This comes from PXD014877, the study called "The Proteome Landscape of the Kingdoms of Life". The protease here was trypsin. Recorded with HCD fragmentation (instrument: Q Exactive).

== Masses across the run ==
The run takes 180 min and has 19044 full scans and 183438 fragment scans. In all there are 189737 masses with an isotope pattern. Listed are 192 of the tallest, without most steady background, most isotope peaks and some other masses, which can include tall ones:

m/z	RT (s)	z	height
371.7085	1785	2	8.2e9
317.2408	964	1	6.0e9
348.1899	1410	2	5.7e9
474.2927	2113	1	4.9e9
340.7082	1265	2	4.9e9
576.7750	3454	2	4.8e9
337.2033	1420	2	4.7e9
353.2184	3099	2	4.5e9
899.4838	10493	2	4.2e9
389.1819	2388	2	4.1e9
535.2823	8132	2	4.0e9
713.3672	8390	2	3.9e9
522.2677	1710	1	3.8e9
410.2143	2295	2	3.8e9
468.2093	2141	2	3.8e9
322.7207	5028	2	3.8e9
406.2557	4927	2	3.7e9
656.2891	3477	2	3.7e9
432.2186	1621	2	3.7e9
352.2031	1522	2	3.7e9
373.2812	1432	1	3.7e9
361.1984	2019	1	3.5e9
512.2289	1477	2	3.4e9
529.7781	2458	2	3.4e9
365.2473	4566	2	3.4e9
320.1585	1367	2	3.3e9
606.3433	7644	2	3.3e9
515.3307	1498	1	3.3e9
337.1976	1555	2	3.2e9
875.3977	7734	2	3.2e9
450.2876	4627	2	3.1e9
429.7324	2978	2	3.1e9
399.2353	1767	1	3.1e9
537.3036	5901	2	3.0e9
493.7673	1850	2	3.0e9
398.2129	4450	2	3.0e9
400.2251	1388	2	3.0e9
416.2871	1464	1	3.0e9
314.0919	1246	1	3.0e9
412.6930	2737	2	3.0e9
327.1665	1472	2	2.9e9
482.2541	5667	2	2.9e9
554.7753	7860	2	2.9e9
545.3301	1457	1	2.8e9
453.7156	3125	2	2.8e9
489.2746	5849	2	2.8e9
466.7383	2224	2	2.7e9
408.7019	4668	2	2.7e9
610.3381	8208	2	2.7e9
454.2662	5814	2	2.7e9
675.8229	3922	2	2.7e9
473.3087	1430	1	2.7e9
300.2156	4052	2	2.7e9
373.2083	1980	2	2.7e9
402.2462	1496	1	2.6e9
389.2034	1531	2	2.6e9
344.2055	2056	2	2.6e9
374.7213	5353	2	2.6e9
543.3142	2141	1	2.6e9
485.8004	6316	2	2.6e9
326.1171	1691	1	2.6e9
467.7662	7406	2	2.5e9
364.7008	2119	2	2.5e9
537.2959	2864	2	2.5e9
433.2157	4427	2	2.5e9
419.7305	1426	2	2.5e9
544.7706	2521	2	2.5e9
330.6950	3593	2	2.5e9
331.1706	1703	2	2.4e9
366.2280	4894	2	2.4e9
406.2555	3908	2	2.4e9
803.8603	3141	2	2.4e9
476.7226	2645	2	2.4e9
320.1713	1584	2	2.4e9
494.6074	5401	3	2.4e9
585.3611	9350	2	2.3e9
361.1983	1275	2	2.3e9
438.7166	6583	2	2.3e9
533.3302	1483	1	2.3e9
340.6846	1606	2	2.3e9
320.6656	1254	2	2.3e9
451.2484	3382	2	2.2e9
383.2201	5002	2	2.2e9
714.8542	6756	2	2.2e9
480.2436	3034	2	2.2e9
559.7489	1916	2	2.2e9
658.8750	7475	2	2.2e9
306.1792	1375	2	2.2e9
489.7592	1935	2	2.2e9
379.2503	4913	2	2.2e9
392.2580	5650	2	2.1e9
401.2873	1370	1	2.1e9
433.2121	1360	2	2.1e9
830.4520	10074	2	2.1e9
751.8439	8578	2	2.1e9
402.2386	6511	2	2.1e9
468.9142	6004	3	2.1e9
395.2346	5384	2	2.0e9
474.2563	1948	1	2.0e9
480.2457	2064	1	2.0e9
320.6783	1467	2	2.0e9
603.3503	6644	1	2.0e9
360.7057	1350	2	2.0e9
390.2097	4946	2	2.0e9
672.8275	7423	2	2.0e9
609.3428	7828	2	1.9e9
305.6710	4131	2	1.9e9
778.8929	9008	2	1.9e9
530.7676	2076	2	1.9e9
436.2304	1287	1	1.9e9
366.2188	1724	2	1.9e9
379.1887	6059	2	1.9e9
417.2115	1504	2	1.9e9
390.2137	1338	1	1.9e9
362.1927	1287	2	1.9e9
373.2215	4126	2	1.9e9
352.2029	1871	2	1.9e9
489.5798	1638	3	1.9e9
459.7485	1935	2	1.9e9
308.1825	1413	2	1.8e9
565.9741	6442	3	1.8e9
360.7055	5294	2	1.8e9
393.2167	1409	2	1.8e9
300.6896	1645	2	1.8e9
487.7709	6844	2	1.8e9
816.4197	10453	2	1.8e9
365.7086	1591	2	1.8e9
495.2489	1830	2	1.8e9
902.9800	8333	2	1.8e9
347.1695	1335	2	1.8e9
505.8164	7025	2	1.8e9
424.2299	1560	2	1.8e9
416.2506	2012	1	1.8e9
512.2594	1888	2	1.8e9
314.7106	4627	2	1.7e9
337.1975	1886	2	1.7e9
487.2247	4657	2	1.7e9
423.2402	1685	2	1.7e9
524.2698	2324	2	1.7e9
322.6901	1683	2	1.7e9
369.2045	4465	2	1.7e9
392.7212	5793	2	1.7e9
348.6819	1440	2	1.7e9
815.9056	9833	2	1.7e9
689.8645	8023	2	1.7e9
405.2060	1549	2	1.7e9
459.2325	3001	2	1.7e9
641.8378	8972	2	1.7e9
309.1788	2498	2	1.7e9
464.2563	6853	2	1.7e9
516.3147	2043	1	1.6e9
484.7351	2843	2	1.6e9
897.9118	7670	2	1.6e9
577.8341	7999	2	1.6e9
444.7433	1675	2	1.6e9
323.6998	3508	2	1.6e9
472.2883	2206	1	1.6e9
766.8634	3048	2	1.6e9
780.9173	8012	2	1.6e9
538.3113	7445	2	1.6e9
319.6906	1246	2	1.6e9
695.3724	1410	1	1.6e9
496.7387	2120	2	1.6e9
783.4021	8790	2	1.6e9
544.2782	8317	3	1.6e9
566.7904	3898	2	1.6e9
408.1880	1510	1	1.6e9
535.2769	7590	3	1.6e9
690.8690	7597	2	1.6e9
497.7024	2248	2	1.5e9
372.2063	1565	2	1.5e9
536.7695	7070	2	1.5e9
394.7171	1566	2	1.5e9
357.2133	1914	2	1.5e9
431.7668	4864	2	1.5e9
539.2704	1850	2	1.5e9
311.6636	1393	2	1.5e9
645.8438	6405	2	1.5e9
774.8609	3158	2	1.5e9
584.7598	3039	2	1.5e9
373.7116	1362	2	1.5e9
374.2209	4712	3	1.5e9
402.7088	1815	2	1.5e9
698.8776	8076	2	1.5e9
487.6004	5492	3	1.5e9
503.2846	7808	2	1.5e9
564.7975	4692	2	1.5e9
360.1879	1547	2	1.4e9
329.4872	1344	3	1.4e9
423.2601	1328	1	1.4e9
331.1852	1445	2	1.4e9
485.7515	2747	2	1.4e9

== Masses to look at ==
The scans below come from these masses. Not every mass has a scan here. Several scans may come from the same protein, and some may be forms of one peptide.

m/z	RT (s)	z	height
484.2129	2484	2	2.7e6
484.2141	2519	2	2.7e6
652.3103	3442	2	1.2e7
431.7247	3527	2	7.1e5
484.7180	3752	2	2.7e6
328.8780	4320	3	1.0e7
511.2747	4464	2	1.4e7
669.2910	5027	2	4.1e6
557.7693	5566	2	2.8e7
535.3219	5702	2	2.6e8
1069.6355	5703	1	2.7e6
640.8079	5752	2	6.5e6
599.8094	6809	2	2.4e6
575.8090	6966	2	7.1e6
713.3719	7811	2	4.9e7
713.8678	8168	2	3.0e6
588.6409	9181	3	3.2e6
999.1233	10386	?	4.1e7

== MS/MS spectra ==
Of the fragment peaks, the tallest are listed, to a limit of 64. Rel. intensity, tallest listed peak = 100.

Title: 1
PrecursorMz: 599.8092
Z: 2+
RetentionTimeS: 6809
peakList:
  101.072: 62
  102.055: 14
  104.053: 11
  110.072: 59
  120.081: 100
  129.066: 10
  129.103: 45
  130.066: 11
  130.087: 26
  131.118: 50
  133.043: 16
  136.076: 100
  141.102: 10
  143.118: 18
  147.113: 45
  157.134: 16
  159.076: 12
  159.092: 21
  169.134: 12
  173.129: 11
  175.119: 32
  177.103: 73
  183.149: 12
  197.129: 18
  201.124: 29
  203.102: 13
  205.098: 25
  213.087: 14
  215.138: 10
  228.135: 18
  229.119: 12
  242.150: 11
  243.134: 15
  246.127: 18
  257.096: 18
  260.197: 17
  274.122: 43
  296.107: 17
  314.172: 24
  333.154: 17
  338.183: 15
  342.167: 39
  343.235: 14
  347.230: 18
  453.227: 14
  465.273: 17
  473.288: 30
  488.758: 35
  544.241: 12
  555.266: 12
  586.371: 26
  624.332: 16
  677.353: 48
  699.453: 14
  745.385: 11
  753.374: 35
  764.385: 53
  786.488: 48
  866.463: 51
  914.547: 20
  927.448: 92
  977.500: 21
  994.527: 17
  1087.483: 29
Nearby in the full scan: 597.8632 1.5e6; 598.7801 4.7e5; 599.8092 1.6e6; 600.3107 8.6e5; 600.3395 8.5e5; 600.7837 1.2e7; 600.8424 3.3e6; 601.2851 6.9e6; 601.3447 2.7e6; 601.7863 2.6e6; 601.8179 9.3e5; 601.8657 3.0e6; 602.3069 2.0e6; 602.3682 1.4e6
Peak annotations:
m/z 101.072: imm(Q)
m/z 102.055: imm(E)
m/z 120.081: imm(F)
m/z 129.103: y1-H2O
m/z 130.087: y1-NH3
m/z 136.076: imm(Y)
m/z 147.113: y1
m/z 177.103: a2
m/z 205.098: b2
m/z 260.197: y2
m/z 333.154: b3
m/z 347.230: y3
m/z 488.758: y8-H2O(2+)
m/z 624.332: y5
m/z 753.374: y6
m/z 866.463: y7
m/z 977.500: y8-NH3
m/z 994.527: y8
Candidates:
1. GFQLENYSLK (99%)

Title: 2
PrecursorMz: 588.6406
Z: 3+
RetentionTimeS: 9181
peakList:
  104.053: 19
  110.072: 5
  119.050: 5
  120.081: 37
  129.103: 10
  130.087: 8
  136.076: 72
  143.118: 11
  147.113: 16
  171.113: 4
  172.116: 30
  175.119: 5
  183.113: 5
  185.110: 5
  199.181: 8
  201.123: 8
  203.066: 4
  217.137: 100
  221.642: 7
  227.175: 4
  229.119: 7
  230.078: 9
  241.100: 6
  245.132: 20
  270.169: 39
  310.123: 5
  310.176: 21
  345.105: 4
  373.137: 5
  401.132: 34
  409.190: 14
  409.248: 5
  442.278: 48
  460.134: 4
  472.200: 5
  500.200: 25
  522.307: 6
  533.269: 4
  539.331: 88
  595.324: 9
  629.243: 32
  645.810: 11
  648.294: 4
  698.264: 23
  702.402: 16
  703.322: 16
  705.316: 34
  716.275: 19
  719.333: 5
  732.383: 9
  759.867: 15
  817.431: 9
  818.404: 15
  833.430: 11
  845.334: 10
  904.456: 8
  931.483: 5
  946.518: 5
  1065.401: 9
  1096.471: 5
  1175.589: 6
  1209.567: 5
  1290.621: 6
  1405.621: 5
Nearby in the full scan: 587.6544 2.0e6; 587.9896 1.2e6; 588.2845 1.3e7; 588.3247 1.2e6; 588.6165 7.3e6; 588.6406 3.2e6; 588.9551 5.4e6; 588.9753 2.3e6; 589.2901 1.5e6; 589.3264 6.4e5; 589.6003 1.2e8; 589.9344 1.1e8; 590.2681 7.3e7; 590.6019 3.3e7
Peak annotations:
m/z 129.103: y1-H2O
m/z 130.087: y1-NH3
m/z 136.076: imm(Y)
m/z 147.113: y1
m/z 201.123: y2-NH3
m/z 230.078: b2
m/z 533.269: y5
m/z 595.324: y11-H2O(2+)
m/z 648.294: y6
m/z 705.316: y7
m/z 719.333: b7
m/z 818.404: y8
m/z 931.483: y9
Candidates:
1. NDLGVGYLLIGDNSNAK selected as M+1 (98%)

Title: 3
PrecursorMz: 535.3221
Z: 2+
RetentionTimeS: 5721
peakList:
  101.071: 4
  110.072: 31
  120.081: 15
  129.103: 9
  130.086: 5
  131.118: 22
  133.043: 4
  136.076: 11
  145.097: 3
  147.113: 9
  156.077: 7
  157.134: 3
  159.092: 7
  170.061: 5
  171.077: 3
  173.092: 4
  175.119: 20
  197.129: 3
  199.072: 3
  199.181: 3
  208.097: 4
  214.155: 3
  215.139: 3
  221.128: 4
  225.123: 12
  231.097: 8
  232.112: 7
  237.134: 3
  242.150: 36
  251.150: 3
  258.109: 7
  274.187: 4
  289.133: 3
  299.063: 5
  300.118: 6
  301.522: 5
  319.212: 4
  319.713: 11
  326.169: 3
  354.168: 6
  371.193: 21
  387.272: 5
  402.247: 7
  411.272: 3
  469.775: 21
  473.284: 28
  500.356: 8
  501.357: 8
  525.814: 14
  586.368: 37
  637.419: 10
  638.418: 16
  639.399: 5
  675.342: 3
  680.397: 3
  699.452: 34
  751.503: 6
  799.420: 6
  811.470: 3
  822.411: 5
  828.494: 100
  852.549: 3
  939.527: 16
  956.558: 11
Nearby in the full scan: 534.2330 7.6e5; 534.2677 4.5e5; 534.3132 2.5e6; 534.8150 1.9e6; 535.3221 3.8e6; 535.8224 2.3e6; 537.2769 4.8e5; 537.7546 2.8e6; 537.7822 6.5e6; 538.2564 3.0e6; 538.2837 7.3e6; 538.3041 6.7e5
Peak annotations:
m/z 101.071: imm(Q)
m/z 175.119: y1
m/z 214.155: a2
m/z 225.123: b2-NH3
m/z 242.150: b2
m/z 258.109: int QE
m/z 274.187: y2
m/z 354.168: b3-NH3
m/z 371.193: b3
m/z 402.247: y3
m/z 469.775: y8-H2O(2+)
m/z 473.284: y4
m/z 586.368: y5
m/z 699.452: y6
m/z 811.470: y7-NH3
m/z 828.494: y7
m/z 939.527: y8-NH3
m/z 956.558: y8
Candidates:
1. IQEILAQVR (99%)

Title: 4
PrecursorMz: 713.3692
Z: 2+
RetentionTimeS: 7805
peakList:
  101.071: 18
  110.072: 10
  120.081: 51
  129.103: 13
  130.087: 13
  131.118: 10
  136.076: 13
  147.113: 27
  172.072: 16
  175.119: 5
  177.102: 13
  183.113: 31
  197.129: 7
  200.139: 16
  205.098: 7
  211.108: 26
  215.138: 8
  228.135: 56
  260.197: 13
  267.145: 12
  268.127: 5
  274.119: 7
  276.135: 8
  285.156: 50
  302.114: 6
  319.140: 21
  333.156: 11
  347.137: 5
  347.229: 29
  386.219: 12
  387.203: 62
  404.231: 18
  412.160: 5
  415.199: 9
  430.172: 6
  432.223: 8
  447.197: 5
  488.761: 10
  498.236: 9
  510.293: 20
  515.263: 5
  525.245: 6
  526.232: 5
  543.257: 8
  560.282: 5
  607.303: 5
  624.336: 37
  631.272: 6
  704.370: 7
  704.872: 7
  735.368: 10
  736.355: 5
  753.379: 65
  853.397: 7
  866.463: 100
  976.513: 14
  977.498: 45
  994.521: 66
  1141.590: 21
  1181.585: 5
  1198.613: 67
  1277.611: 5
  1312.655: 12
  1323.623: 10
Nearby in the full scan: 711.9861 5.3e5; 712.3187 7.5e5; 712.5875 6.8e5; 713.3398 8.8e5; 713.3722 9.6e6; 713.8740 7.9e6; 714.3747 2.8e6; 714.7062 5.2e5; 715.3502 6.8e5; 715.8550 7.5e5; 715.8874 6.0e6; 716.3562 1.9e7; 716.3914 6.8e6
Relative to scan 1, the neutral mass is about 227.12 Da heavier. The peaks in common include that scan's y1, y2, y3, y5, y6, y7 and y8. Shifted by that mass: scan 1's b2 to 432.223 (b4 here), b3 to 560.282 (b5 here).
Peak annotations:
m/z 101.071: imm(Q)
m/z 120.081: imm(F)
m/z 129.103: y1-H2O
m/z 130.087: y1-NH3
m/z 136.076: imm(Y)
m/z 147.113: y1
m/z 172.072: int NG
m/z 177.102: int GF-CO
m/z 200.139: a2
m/z 205.098: int GF
m/z 211.108: b2-NH3
m/z 228.135: b2
m/z 260.197: y2
m/z 267.145: b3-H2O
m/z 268.127: b3-NH3
m/z 276.135: int FQ
m/z 285.156: b3
m/z 319.140: int NGF
m/z 333.156: int GFQ
m/z 347.229: y3
m/z 404.231: a4
m/z 415.199: b4-NH3
m/z 432.223: b4
m/z 447.197: int NGFQ
m/z 488.761: y8-H2O(2+)
m/z 510.293: y4
m/z 543.257: b5-NH3
m/z 560.282: b5
m/z 607.303: y5-NH3
m/z 624.336: y5
m/z 704.370: p-H2O(2+)
m/z 704.872: p-H2O(2+) M+1
m/z 735.368: y6-H2O
m/z 736.355: y6-NH3
m/z 753.379: y6
m/z 866.463: y7
m/z 976.513: y8-H2O
m/z 977.498: y8-NH3
m/z 994.521: y8
m/z 1141.590: y9
m/z 1181.585: y10-NH3
m/z 1198.613: y10
m/z 1312.655: y11
Candidates:
1. LNGFQLENYSLK (99%)

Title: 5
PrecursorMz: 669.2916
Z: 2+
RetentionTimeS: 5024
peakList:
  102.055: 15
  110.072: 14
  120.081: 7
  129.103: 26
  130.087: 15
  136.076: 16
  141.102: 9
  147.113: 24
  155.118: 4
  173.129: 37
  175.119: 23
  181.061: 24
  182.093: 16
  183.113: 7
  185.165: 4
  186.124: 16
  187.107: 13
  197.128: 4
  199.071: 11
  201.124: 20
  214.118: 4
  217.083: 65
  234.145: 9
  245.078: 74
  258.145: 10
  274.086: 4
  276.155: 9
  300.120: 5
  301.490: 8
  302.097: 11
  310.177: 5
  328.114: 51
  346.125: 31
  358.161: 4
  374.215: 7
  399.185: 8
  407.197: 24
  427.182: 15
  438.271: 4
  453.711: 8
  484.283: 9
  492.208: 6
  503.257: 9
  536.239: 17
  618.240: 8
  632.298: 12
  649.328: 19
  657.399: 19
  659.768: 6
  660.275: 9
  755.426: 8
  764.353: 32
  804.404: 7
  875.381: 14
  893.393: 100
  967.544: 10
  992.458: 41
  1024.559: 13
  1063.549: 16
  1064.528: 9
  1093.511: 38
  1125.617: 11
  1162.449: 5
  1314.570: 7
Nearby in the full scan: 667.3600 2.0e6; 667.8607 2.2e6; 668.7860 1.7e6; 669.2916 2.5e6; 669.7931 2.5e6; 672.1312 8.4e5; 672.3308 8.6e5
Peak annotations:
m/z 102.055: imm(E)
m/z 129.103: y1-H2O
m/z 130.087: y1-NH3
m/z 147.113: y1
m/z 173.129: int TV-CO
m/z 183.113: int TV-H2O
m/z 201.124: int TV
m/z 217.083: a2
m/z 245.078: b2
m/z 258.145: y2-H2O
m/z 276.155: y2
m/z 328.114: b3-H2O
m/z 346.125: b3
m/z 358.161: int EDL
m/z 407.197: y3
m/z 427.182: b4-H2O
m/z 536.239: y4
m/z 632.298: y5-NH3
m/z 649.328: y5
m/z 764.353: y6
m/z 875.381: y7-H2O
m/z 893.393: y7
m/z 992.458: y8
m/z 1093.511: y9
Candidates:
1. DETVEDLEMEK (99%)

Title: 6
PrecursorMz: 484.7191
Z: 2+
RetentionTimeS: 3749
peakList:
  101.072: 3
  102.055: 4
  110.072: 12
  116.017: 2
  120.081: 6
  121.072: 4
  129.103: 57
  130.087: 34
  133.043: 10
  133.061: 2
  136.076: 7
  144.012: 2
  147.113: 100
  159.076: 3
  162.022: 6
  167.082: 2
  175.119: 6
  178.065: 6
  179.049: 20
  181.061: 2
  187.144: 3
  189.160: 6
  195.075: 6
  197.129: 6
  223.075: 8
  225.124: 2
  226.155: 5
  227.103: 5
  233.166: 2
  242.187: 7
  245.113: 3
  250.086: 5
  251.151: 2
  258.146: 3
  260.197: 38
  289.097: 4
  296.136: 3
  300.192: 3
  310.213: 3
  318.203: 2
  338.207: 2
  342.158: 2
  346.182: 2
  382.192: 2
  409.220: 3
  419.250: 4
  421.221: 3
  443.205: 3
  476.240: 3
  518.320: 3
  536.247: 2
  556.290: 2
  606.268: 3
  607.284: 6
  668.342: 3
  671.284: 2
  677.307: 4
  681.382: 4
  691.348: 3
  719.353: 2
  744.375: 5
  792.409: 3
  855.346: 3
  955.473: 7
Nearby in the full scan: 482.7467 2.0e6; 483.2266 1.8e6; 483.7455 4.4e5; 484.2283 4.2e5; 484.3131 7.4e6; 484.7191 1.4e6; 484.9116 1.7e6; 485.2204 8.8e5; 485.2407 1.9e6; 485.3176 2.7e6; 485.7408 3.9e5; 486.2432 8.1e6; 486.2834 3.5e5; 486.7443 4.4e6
Peak annotations:
m/z 110.072: imm(H)
m/z 120.081: imm(F)
m/z 133.043: imm(C(cam))
m/z 136.076: imm(Y)
m/z 179.049: y1
m/z 187.144: a2
m/z 197.129: b2-H2O
m/z 250.086: y2
m/z 409.220: b4
m/z 556.290: b5
m/z 719.353: b6
m/z 855.346: y7
Candidates:
1. ITGHFYAC[+57.0215] (85%)

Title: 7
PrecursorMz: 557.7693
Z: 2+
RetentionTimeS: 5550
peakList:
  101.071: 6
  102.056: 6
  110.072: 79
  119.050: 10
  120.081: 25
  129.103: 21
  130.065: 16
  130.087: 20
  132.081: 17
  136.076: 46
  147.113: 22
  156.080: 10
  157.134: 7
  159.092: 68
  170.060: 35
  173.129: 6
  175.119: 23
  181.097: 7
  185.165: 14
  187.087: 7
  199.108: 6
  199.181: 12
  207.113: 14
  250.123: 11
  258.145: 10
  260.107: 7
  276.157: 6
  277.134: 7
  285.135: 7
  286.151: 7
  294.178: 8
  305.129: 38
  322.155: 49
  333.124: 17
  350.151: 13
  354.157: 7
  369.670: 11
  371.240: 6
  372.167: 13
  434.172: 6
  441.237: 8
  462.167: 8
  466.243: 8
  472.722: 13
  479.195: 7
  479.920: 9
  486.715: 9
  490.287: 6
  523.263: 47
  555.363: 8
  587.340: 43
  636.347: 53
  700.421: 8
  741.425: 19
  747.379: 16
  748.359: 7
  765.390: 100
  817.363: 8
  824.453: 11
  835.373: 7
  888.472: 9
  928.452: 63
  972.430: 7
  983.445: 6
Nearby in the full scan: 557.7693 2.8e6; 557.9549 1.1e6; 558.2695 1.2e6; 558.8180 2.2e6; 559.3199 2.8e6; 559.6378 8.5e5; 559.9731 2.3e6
Peak annotations:
m/z 101.071: imm(Q)
m/z 102.056: imm(E)
m/z 136.076: imm(Y)
m/z 159.092: imm(W)
m/z 175.119: y1
m/z 286.151: y2-NH3
m/z 322.155: a2
m/z 350.151: b2
m/z 466.243: y3
m/z 479.195: b3
m/z 523.263: y4
m/z 636.347: y5
m/z 747.379: y6-H2O
m/z 748.359: y6-NH3
m/z 765.390: y6
m/z 928.452: y7
Candidates:
1. WYELGYQR (90%)
2. WYEIGGSFR (5%)

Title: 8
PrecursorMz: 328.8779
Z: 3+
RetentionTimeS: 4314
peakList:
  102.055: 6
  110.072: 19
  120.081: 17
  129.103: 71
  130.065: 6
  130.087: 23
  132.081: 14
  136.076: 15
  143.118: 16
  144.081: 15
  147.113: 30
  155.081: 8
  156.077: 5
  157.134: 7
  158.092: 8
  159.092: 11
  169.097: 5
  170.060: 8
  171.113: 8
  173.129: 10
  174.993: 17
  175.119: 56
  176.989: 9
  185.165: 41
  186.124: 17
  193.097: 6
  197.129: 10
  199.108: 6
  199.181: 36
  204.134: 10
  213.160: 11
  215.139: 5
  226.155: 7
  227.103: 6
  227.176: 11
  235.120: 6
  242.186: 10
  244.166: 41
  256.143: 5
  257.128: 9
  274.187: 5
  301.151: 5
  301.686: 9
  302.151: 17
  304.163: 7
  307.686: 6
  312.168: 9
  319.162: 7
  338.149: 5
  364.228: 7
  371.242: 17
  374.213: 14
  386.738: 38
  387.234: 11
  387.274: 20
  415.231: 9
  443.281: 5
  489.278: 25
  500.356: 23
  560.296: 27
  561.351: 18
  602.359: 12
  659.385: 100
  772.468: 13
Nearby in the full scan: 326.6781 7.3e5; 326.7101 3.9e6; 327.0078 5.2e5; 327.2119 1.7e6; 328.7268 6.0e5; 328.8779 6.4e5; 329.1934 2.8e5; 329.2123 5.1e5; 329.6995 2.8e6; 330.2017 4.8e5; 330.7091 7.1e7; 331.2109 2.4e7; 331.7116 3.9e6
Peak annotations:
m/z 102.055: imm(E)
m/z 158.092: y1-NH3
m/z 175.119: y1
m/z 185.165: a2
m/z 213.160: b2
m/z 301.686: y4(2+)
m/z 304.163: y2
m/z 386.738: y6(2+)
m/z 443.281: y7(2+)
m/z 489.278: y3
m/z 602.359: y4
m/z 659.385: y5
m/z 772.468: y6
Candidates:
1. VLLGLK[+57.0215]ER (75%)

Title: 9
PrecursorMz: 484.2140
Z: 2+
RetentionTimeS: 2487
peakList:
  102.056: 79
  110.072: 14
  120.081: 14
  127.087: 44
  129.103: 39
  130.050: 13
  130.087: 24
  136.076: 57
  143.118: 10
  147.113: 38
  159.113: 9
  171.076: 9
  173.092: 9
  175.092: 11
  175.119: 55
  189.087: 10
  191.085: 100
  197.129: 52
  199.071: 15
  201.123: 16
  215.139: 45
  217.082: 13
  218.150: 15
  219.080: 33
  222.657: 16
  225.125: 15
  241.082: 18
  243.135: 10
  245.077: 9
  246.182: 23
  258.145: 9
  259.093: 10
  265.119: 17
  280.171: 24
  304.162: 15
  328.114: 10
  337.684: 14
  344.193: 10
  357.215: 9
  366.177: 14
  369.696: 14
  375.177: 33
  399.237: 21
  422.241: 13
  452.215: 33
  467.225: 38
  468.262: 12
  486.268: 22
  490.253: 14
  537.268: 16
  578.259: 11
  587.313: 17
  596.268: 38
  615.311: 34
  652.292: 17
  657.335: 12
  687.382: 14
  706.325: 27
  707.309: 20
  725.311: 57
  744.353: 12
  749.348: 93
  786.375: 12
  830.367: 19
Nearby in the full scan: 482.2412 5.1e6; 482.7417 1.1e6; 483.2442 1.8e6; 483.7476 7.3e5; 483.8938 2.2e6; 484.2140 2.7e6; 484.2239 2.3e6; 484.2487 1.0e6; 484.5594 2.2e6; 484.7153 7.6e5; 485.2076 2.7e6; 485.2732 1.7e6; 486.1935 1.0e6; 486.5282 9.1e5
Peak annotations:
m/z 120.081: imm(F)
m/z 129.103: y1-H2O
m/z 130.087: y1-NH3
m/z 147.113: y1
m/z 191.085: a2
m/z 201.123: y2-NH3
m/z 218.150: y2
m/z 219.080: b2
m/z 328.114: int PDD
m/z 375.177: y7(2+)
m/z 422.241: y4
m/z 452.215: p-CH4SO(2+)
m/z 537.268: y5
m/z 652.292: y6
m/z 749.348: y7
Candidates:
1. M[+15.9949]APDDGFAK (99%)

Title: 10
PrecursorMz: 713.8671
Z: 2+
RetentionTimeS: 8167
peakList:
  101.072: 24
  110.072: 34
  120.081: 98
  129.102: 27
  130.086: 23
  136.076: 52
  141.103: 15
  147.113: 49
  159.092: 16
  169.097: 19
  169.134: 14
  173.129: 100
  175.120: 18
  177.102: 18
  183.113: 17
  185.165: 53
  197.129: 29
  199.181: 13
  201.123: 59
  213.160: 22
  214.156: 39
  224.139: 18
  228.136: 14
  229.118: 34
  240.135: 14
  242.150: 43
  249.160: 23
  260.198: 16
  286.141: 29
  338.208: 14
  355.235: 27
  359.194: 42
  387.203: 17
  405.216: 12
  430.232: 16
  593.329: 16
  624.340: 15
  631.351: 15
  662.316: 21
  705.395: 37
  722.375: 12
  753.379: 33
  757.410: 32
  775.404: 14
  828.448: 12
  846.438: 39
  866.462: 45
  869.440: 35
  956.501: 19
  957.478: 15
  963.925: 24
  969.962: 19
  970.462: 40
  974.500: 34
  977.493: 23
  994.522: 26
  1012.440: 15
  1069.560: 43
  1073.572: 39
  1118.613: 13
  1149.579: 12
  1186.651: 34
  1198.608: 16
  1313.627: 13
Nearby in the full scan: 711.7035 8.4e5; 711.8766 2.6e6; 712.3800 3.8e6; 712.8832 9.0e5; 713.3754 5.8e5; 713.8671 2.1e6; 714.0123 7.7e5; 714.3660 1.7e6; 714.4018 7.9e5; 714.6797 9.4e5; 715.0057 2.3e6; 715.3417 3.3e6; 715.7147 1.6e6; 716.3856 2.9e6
Against scan 4, the neutral mass is about 1.00 Da heavier. Recurring here: that scan's y1, y2, y5, y6, y7, y8 and y10. Moved by the same mass: that scan's y11 to 1313.627.
Peak annotations:
m/z 101.072: imm(Q)
m/z 120.081: imm(F)
m/z 129.102: y1-H2O
m/z 130.086: y1-NH3
m/z 136.076: imm(Y)
m/z 147.113: y1
m/z 201.123: a2
m/z 229.118: b2
m/z 260.198: y2
m/z 286.141: b3
m/z 624.340: y5
m/z 753.379: y6
m/z 866.462: y7
m/z 977.493: y8-NH3
m/z 994.522: y8
m/z 1198.608: y10
m/z 1313.627: y11
Candidates:
1. LN[+0.9840]GFQLENYSLK (99%)

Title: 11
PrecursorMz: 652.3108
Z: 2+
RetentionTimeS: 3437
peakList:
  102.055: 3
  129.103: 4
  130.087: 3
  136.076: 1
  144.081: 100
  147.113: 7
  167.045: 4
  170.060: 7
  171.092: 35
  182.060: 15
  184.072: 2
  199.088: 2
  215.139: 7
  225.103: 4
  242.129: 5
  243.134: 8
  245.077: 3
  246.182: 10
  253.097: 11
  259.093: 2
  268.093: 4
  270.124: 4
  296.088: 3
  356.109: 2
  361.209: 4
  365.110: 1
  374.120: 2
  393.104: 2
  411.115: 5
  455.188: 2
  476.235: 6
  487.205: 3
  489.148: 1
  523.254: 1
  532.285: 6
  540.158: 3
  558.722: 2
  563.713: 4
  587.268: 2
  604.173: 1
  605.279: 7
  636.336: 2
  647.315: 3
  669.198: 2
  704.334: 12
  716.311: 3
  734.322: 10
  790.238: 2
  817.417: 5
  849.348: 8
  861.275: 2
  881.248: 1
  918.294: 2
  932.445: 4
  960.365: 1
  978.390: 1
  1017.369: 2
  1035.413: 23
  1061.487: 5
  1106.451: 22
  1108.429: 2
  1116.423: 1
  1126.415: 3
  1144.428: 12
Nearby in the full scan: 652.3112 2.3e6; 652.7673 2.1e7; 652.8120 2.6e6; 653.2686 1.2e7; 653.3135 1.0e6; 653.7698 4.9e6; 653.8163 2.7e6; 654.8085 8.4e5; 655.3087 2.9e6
Peak annotations:
m/z 102.055: imm(E)
m/z 215.139: a2
m/z 243.134: b2
m/z 487.205: b4
m/z 532.285: y6
m/z 647.315: y7
m/z 704.334: y8
m/z 817.417: y9
m/z 932.445: y10
m/z 1061.487: y11
Candidates:
1. LEEDLGDGTAAGR (90%)

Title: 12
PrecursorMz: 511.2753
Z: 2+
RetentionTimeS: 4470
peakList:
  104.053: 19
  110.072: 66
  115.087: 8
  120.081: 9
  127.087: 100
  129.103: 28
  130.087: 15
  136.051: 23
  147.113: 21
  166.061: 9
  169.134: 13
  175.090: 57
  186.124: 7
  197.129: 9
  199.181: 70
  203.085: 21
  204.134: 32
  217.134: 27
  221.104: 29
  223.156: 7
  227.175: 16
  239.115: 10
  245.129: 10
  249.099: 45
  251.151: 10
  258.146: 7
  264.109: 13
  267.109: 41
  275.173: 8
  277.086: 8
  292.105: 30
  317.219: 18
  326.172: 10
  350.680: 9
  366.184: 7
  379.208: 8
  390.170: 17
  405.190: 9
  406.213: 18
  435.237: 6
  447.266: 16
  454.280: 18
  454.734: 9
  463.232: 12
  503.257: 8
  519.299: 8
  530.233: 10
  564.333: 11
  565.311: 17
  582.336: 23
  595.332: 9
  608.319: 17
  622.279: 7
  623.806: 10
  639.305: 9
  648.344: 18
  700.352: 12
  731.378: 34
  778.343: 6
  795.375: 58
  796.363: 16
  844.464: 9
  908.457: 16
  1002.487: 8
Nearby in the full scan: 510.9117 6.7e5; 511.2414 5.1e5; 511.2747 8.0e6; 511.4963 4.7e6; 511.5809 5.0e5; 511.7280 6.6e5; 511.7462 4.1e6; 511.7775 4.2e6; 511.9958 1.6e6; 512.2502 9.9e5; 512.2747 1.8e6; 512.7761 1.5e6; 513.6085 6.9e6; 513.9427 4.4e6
Peak annotations:
m/z 104.053: imm(M)
m/z 129.103: y1-H2O
m/z 130.087: y1-NH3
m/z 147.113: y1
m/z 199.181: a2
m/z 227.175: b2
m/z 258.146: y2-NH3
m/z 275.173: y2
m/z 390.170: int IM[+15.9949]E
m/z 406.213: y3
m/z 454.734: y7(2+)
m/z 503.257: b4
m/z 519.299: y4
m/z 648.344: y5
m/z 731.378: y6-CH4SO
m/z 778.343: y6-NH3
m/z 795.375: y6
m/z 844.464: y7-CH4SO
m/z 908.457: y7
Candidates:
1. IIM[+15.9949]EIMQK (99%)

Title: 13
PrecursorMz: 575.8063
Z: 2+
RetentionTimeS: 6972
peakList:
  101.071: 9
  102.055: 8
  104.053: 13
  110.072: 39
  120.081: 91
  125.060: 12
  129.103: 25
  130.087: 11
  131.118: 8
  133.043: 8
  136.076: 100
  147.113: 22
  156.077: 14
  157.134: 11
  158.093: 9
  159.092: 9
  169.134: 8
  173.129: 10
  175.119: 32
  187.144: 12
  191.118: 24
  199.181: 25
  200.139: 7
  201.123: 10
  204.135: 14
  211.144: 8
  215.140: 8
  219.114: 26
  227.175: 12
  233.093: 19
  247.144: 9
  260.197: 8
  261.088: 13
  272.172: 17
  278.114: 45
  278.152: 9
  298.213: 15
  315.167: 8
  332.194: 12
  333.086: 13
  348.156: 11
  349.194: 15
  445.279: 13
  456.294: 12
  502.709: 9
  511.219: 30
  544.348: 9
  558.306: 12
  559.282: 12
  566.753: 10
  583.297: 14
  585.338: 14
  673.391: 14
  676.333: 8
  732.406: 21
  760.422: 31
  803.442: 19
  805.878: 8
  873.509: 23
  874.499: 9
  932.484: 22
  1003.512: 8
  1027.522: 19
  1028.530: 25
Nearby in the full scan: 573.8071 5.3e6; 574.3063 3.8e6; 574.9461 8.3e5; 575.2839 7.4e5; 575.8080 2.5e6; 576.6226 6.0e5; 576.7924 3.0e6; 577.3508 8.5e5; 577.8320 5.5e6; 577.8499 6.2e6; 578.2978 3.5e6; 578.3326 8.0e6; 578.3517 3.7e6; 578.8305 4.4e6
Peak annotations:
m/z 101.071: imm(Q)
m/z 102.055: imm(E)
m/z 129.103: y1-H2O
m/z 130.087: y1-NH3
m/z 136.076: imm(Y)
m/z 147.113: y1
m/z 204.135: y2
m/z 261.088: b2-NH3
m/z 278.114: b2
m/z 315.167: y3-NH3
m/z 332.194: y3
m/z 445.279: y4
m/z 544.348: y5
m/z 673.391: y6
m/z 760.422: y7
m/z 873.509: y8
Candidates:
1. YNLSEVLQGK (99%)

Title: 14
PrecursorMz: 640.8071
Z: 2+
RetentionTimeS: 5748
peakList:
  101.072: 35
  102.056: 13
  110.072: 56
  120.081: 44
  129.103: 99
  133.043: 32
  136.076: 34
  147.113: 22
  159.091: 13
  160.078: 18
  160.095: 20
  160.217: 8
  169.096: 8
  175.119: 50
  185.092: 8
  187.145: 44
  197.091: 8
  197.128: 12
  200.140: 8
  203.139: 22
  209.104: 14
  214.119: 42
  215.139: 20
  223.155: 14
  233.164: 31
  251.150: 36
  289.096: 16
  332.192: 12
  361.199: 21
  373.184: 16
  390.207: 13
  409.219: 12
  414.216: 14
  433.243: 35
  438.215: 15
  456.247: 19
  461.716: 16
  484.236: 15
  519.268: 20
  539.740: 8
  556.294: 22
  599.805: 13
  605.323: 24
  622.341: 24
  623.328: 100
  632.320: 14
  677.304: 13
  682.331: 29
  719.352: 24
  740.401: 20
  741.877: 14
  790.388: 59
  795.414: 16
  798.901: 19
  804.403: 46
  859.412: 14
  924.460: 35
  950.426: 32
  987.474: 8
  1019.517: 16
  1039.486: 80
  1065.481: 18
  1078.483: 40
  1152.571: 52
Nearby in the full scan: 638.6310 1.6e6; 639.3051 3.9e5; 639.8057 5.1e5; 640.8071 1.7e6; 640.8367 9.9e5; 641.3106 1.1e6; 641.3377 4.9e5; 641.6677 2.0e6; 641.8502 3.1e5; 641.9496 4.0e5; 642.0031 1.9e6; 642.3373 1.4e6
Against scan 6, this peptide measures about 312.18 Da heavier. Recurring here: scan 6's b4, b5 and b6.
Peak annotations:
m/z 101.072: imm(Q)
m/z 110.072: imm(H)
m/z 120.081: imm(F)
m/z 133.043: imm(C(cam))
m/z 136.076: imm(Y)
m/z 187.145: a2
m/z 197.128: b2-H2O
m/z 203.139: y2
m/z 215.139: b2
m/z 409.219: b4
m/z 539.740: b9(2+)
m/z 556.294: b5
m/z 719.352: b6
m/z 790.388: b7
m/z 950.426: b8
m/z 1078.483: b9
Candidates:
1. ITGHFYAC[+57.0215]QLA (99%)

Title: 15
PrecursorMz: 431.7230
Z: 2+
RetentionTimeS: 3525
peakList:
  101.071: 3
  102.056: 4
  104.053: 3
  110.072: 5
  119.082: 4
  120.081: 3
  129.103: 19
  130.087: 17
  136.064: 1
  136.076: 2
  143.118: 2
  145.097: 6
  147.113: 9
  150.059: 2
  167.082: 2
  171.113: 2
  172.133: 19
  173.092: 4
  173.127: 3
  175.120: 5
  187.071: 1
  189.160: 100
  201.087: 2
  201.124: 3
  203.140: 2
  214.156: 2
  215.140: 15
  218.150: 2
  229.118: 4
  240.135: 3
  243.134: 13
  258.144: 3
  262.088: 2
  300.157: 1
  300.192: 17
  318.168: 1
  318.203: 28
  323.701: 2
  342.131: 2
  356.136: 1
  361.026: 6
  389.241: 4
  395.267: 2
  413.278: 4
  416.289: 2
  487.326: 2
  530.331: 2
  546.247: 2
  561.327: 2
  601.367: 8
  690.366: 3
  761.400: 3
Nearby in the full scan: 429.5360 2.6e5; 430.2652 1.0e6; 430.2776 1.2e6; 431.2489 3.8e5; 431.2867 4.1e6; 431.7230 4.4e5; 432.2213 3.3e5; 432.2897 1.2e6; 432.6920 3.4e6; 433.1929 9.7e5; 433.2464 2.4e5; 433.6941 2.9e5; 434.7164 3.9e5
Peak annotations:
m/z 102.056: imm(E)
m/z 175.120: y1
m/z 262.088: b2
m/z 530.331: y4
m/z 601.367: y5
m/z 761.400: y6
Candidates:
1. TC[+57.0215]ALLER (60%)

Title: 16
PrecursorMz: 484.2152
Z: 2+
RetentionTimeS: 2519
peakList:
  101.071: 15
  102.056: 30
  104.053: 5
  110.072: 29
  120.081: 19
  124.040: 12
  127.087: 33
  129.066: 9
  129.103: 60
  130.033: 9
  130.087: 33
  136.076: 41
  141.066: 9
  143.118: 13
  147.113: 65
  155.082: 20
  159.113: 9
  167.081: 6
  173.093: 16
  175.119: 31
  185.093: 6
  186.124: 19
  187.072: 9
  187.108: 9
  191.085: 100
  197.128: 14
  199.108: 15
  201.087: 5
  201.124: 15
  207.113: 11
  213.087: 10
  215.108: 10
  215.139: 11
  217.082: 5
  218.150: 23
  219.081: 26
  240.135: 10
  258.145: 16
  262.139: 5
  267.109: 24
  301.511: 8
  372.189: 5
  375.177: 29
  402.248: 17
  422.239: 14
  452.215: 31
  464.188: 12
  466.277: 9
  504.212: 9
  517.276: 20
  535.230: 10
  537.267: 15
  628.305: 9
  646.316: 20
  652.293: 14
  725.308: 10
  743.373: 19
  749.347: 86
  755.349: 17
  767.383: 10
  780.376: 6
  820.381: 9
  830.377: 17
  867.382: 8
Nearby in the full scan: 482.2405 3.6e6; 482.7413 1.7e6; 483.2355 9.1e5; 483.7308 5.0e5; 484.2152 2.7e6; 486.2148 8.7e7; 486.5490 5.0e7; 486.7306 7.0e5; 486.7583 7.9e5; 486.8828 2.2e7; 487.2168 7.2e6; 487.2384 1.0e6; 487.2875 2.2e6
The same precursor as scan 9. Shared peaks include scan 9's b2, y1, y2, y4, y5, y6, y7 and y7(2+).
Peak annotations:
m/z 104.053: imm(M)
m/z 120.081: imm(F)
m/z 129.103: y1-H2O
m/z 130.087: y1-NH3
m/z 147.113: y1
m/z 155.082: b2-CH4SO
m/z 191.085: a2
m/z 201.124: y2-NH3
m/z 218.150: y2
m/z 219.081: b2
m/z 375.177: y7(2+)
m/z 422.239: y4
m/z 452.215: p-CH4SO(2+)
m/z 537.267: y5
m/z 652.293: y6
m/z 749.347: y7
m/z 820.381: y8
Candidates:
1. M[+15.9949]APDDGFAK (99%)

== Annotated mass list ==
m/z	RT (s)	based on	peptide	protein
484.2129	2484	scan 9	M[+15.9949]APDDGFAK	ASPH
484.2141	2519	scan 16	M[+15.9949]APDDGFAK	ASPH
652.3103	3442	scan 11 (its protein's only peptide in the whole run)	LEEDLGDGTAAGR	PCBP4 (rests on one peptide)
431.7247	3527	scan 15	TC[+57.0215]ALLER (uncertain)	ASPH, if the peptide is right
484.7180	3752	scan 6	ITGHFYAC[+57.0215]	IGF2BP3
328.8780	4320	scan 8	VLLGLK[+57.0215]ER (uncertain)	ASPH, if the peptide is right
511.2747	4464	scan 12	IIM[+15.9949]EIMQK	IGF2BP3
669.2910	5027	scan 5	DETVEDLEMEK	ASPH
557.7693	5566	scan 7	WYELGYQR	ASPH
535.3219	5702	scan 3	IQEILAQVR	IGF2BP3
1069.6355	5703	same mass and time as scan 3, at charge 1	IQEILAQVR	IGF2BP3
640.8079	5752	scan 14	ITGHFYAC[+57.0215]QLA	IGF2BP3
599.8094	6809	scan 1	GFQLENYSLK	IGF2BP3
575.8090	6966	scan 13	YNLSEVLQGK	ASPH
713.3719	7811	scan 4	LNGFQLENYSLK	IGF2BP3
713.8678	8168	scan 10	LN[+0.9840]GFQLENYSLK	IGF2BP3
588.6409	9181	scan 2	NDLGVGYLLIGDNSNAK selected as M+1	ASPH
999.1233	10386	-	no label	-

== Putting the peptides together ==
- Scans 1, 3, 4, 6, 10, 12 and 14: 6 peptides of Insulin-like growth factor 2 mRNA-binding protein 3 (IGF2BP3, Q5ZLP8). These scans cover residues 139-150, 260-267, 543-553 and 557-565 of its 584 residues.
- Scans 2, 5, 7, 9, 13 and 16: 5 peptides of Aspartate beta-hydroxylase (ASPH, A0A8V0XFE5). These scans cover residues 34-43, 258-268, 452-468, 477-485 and 540-547 of its 752 residues. Scans 8 and 15 may belong here too.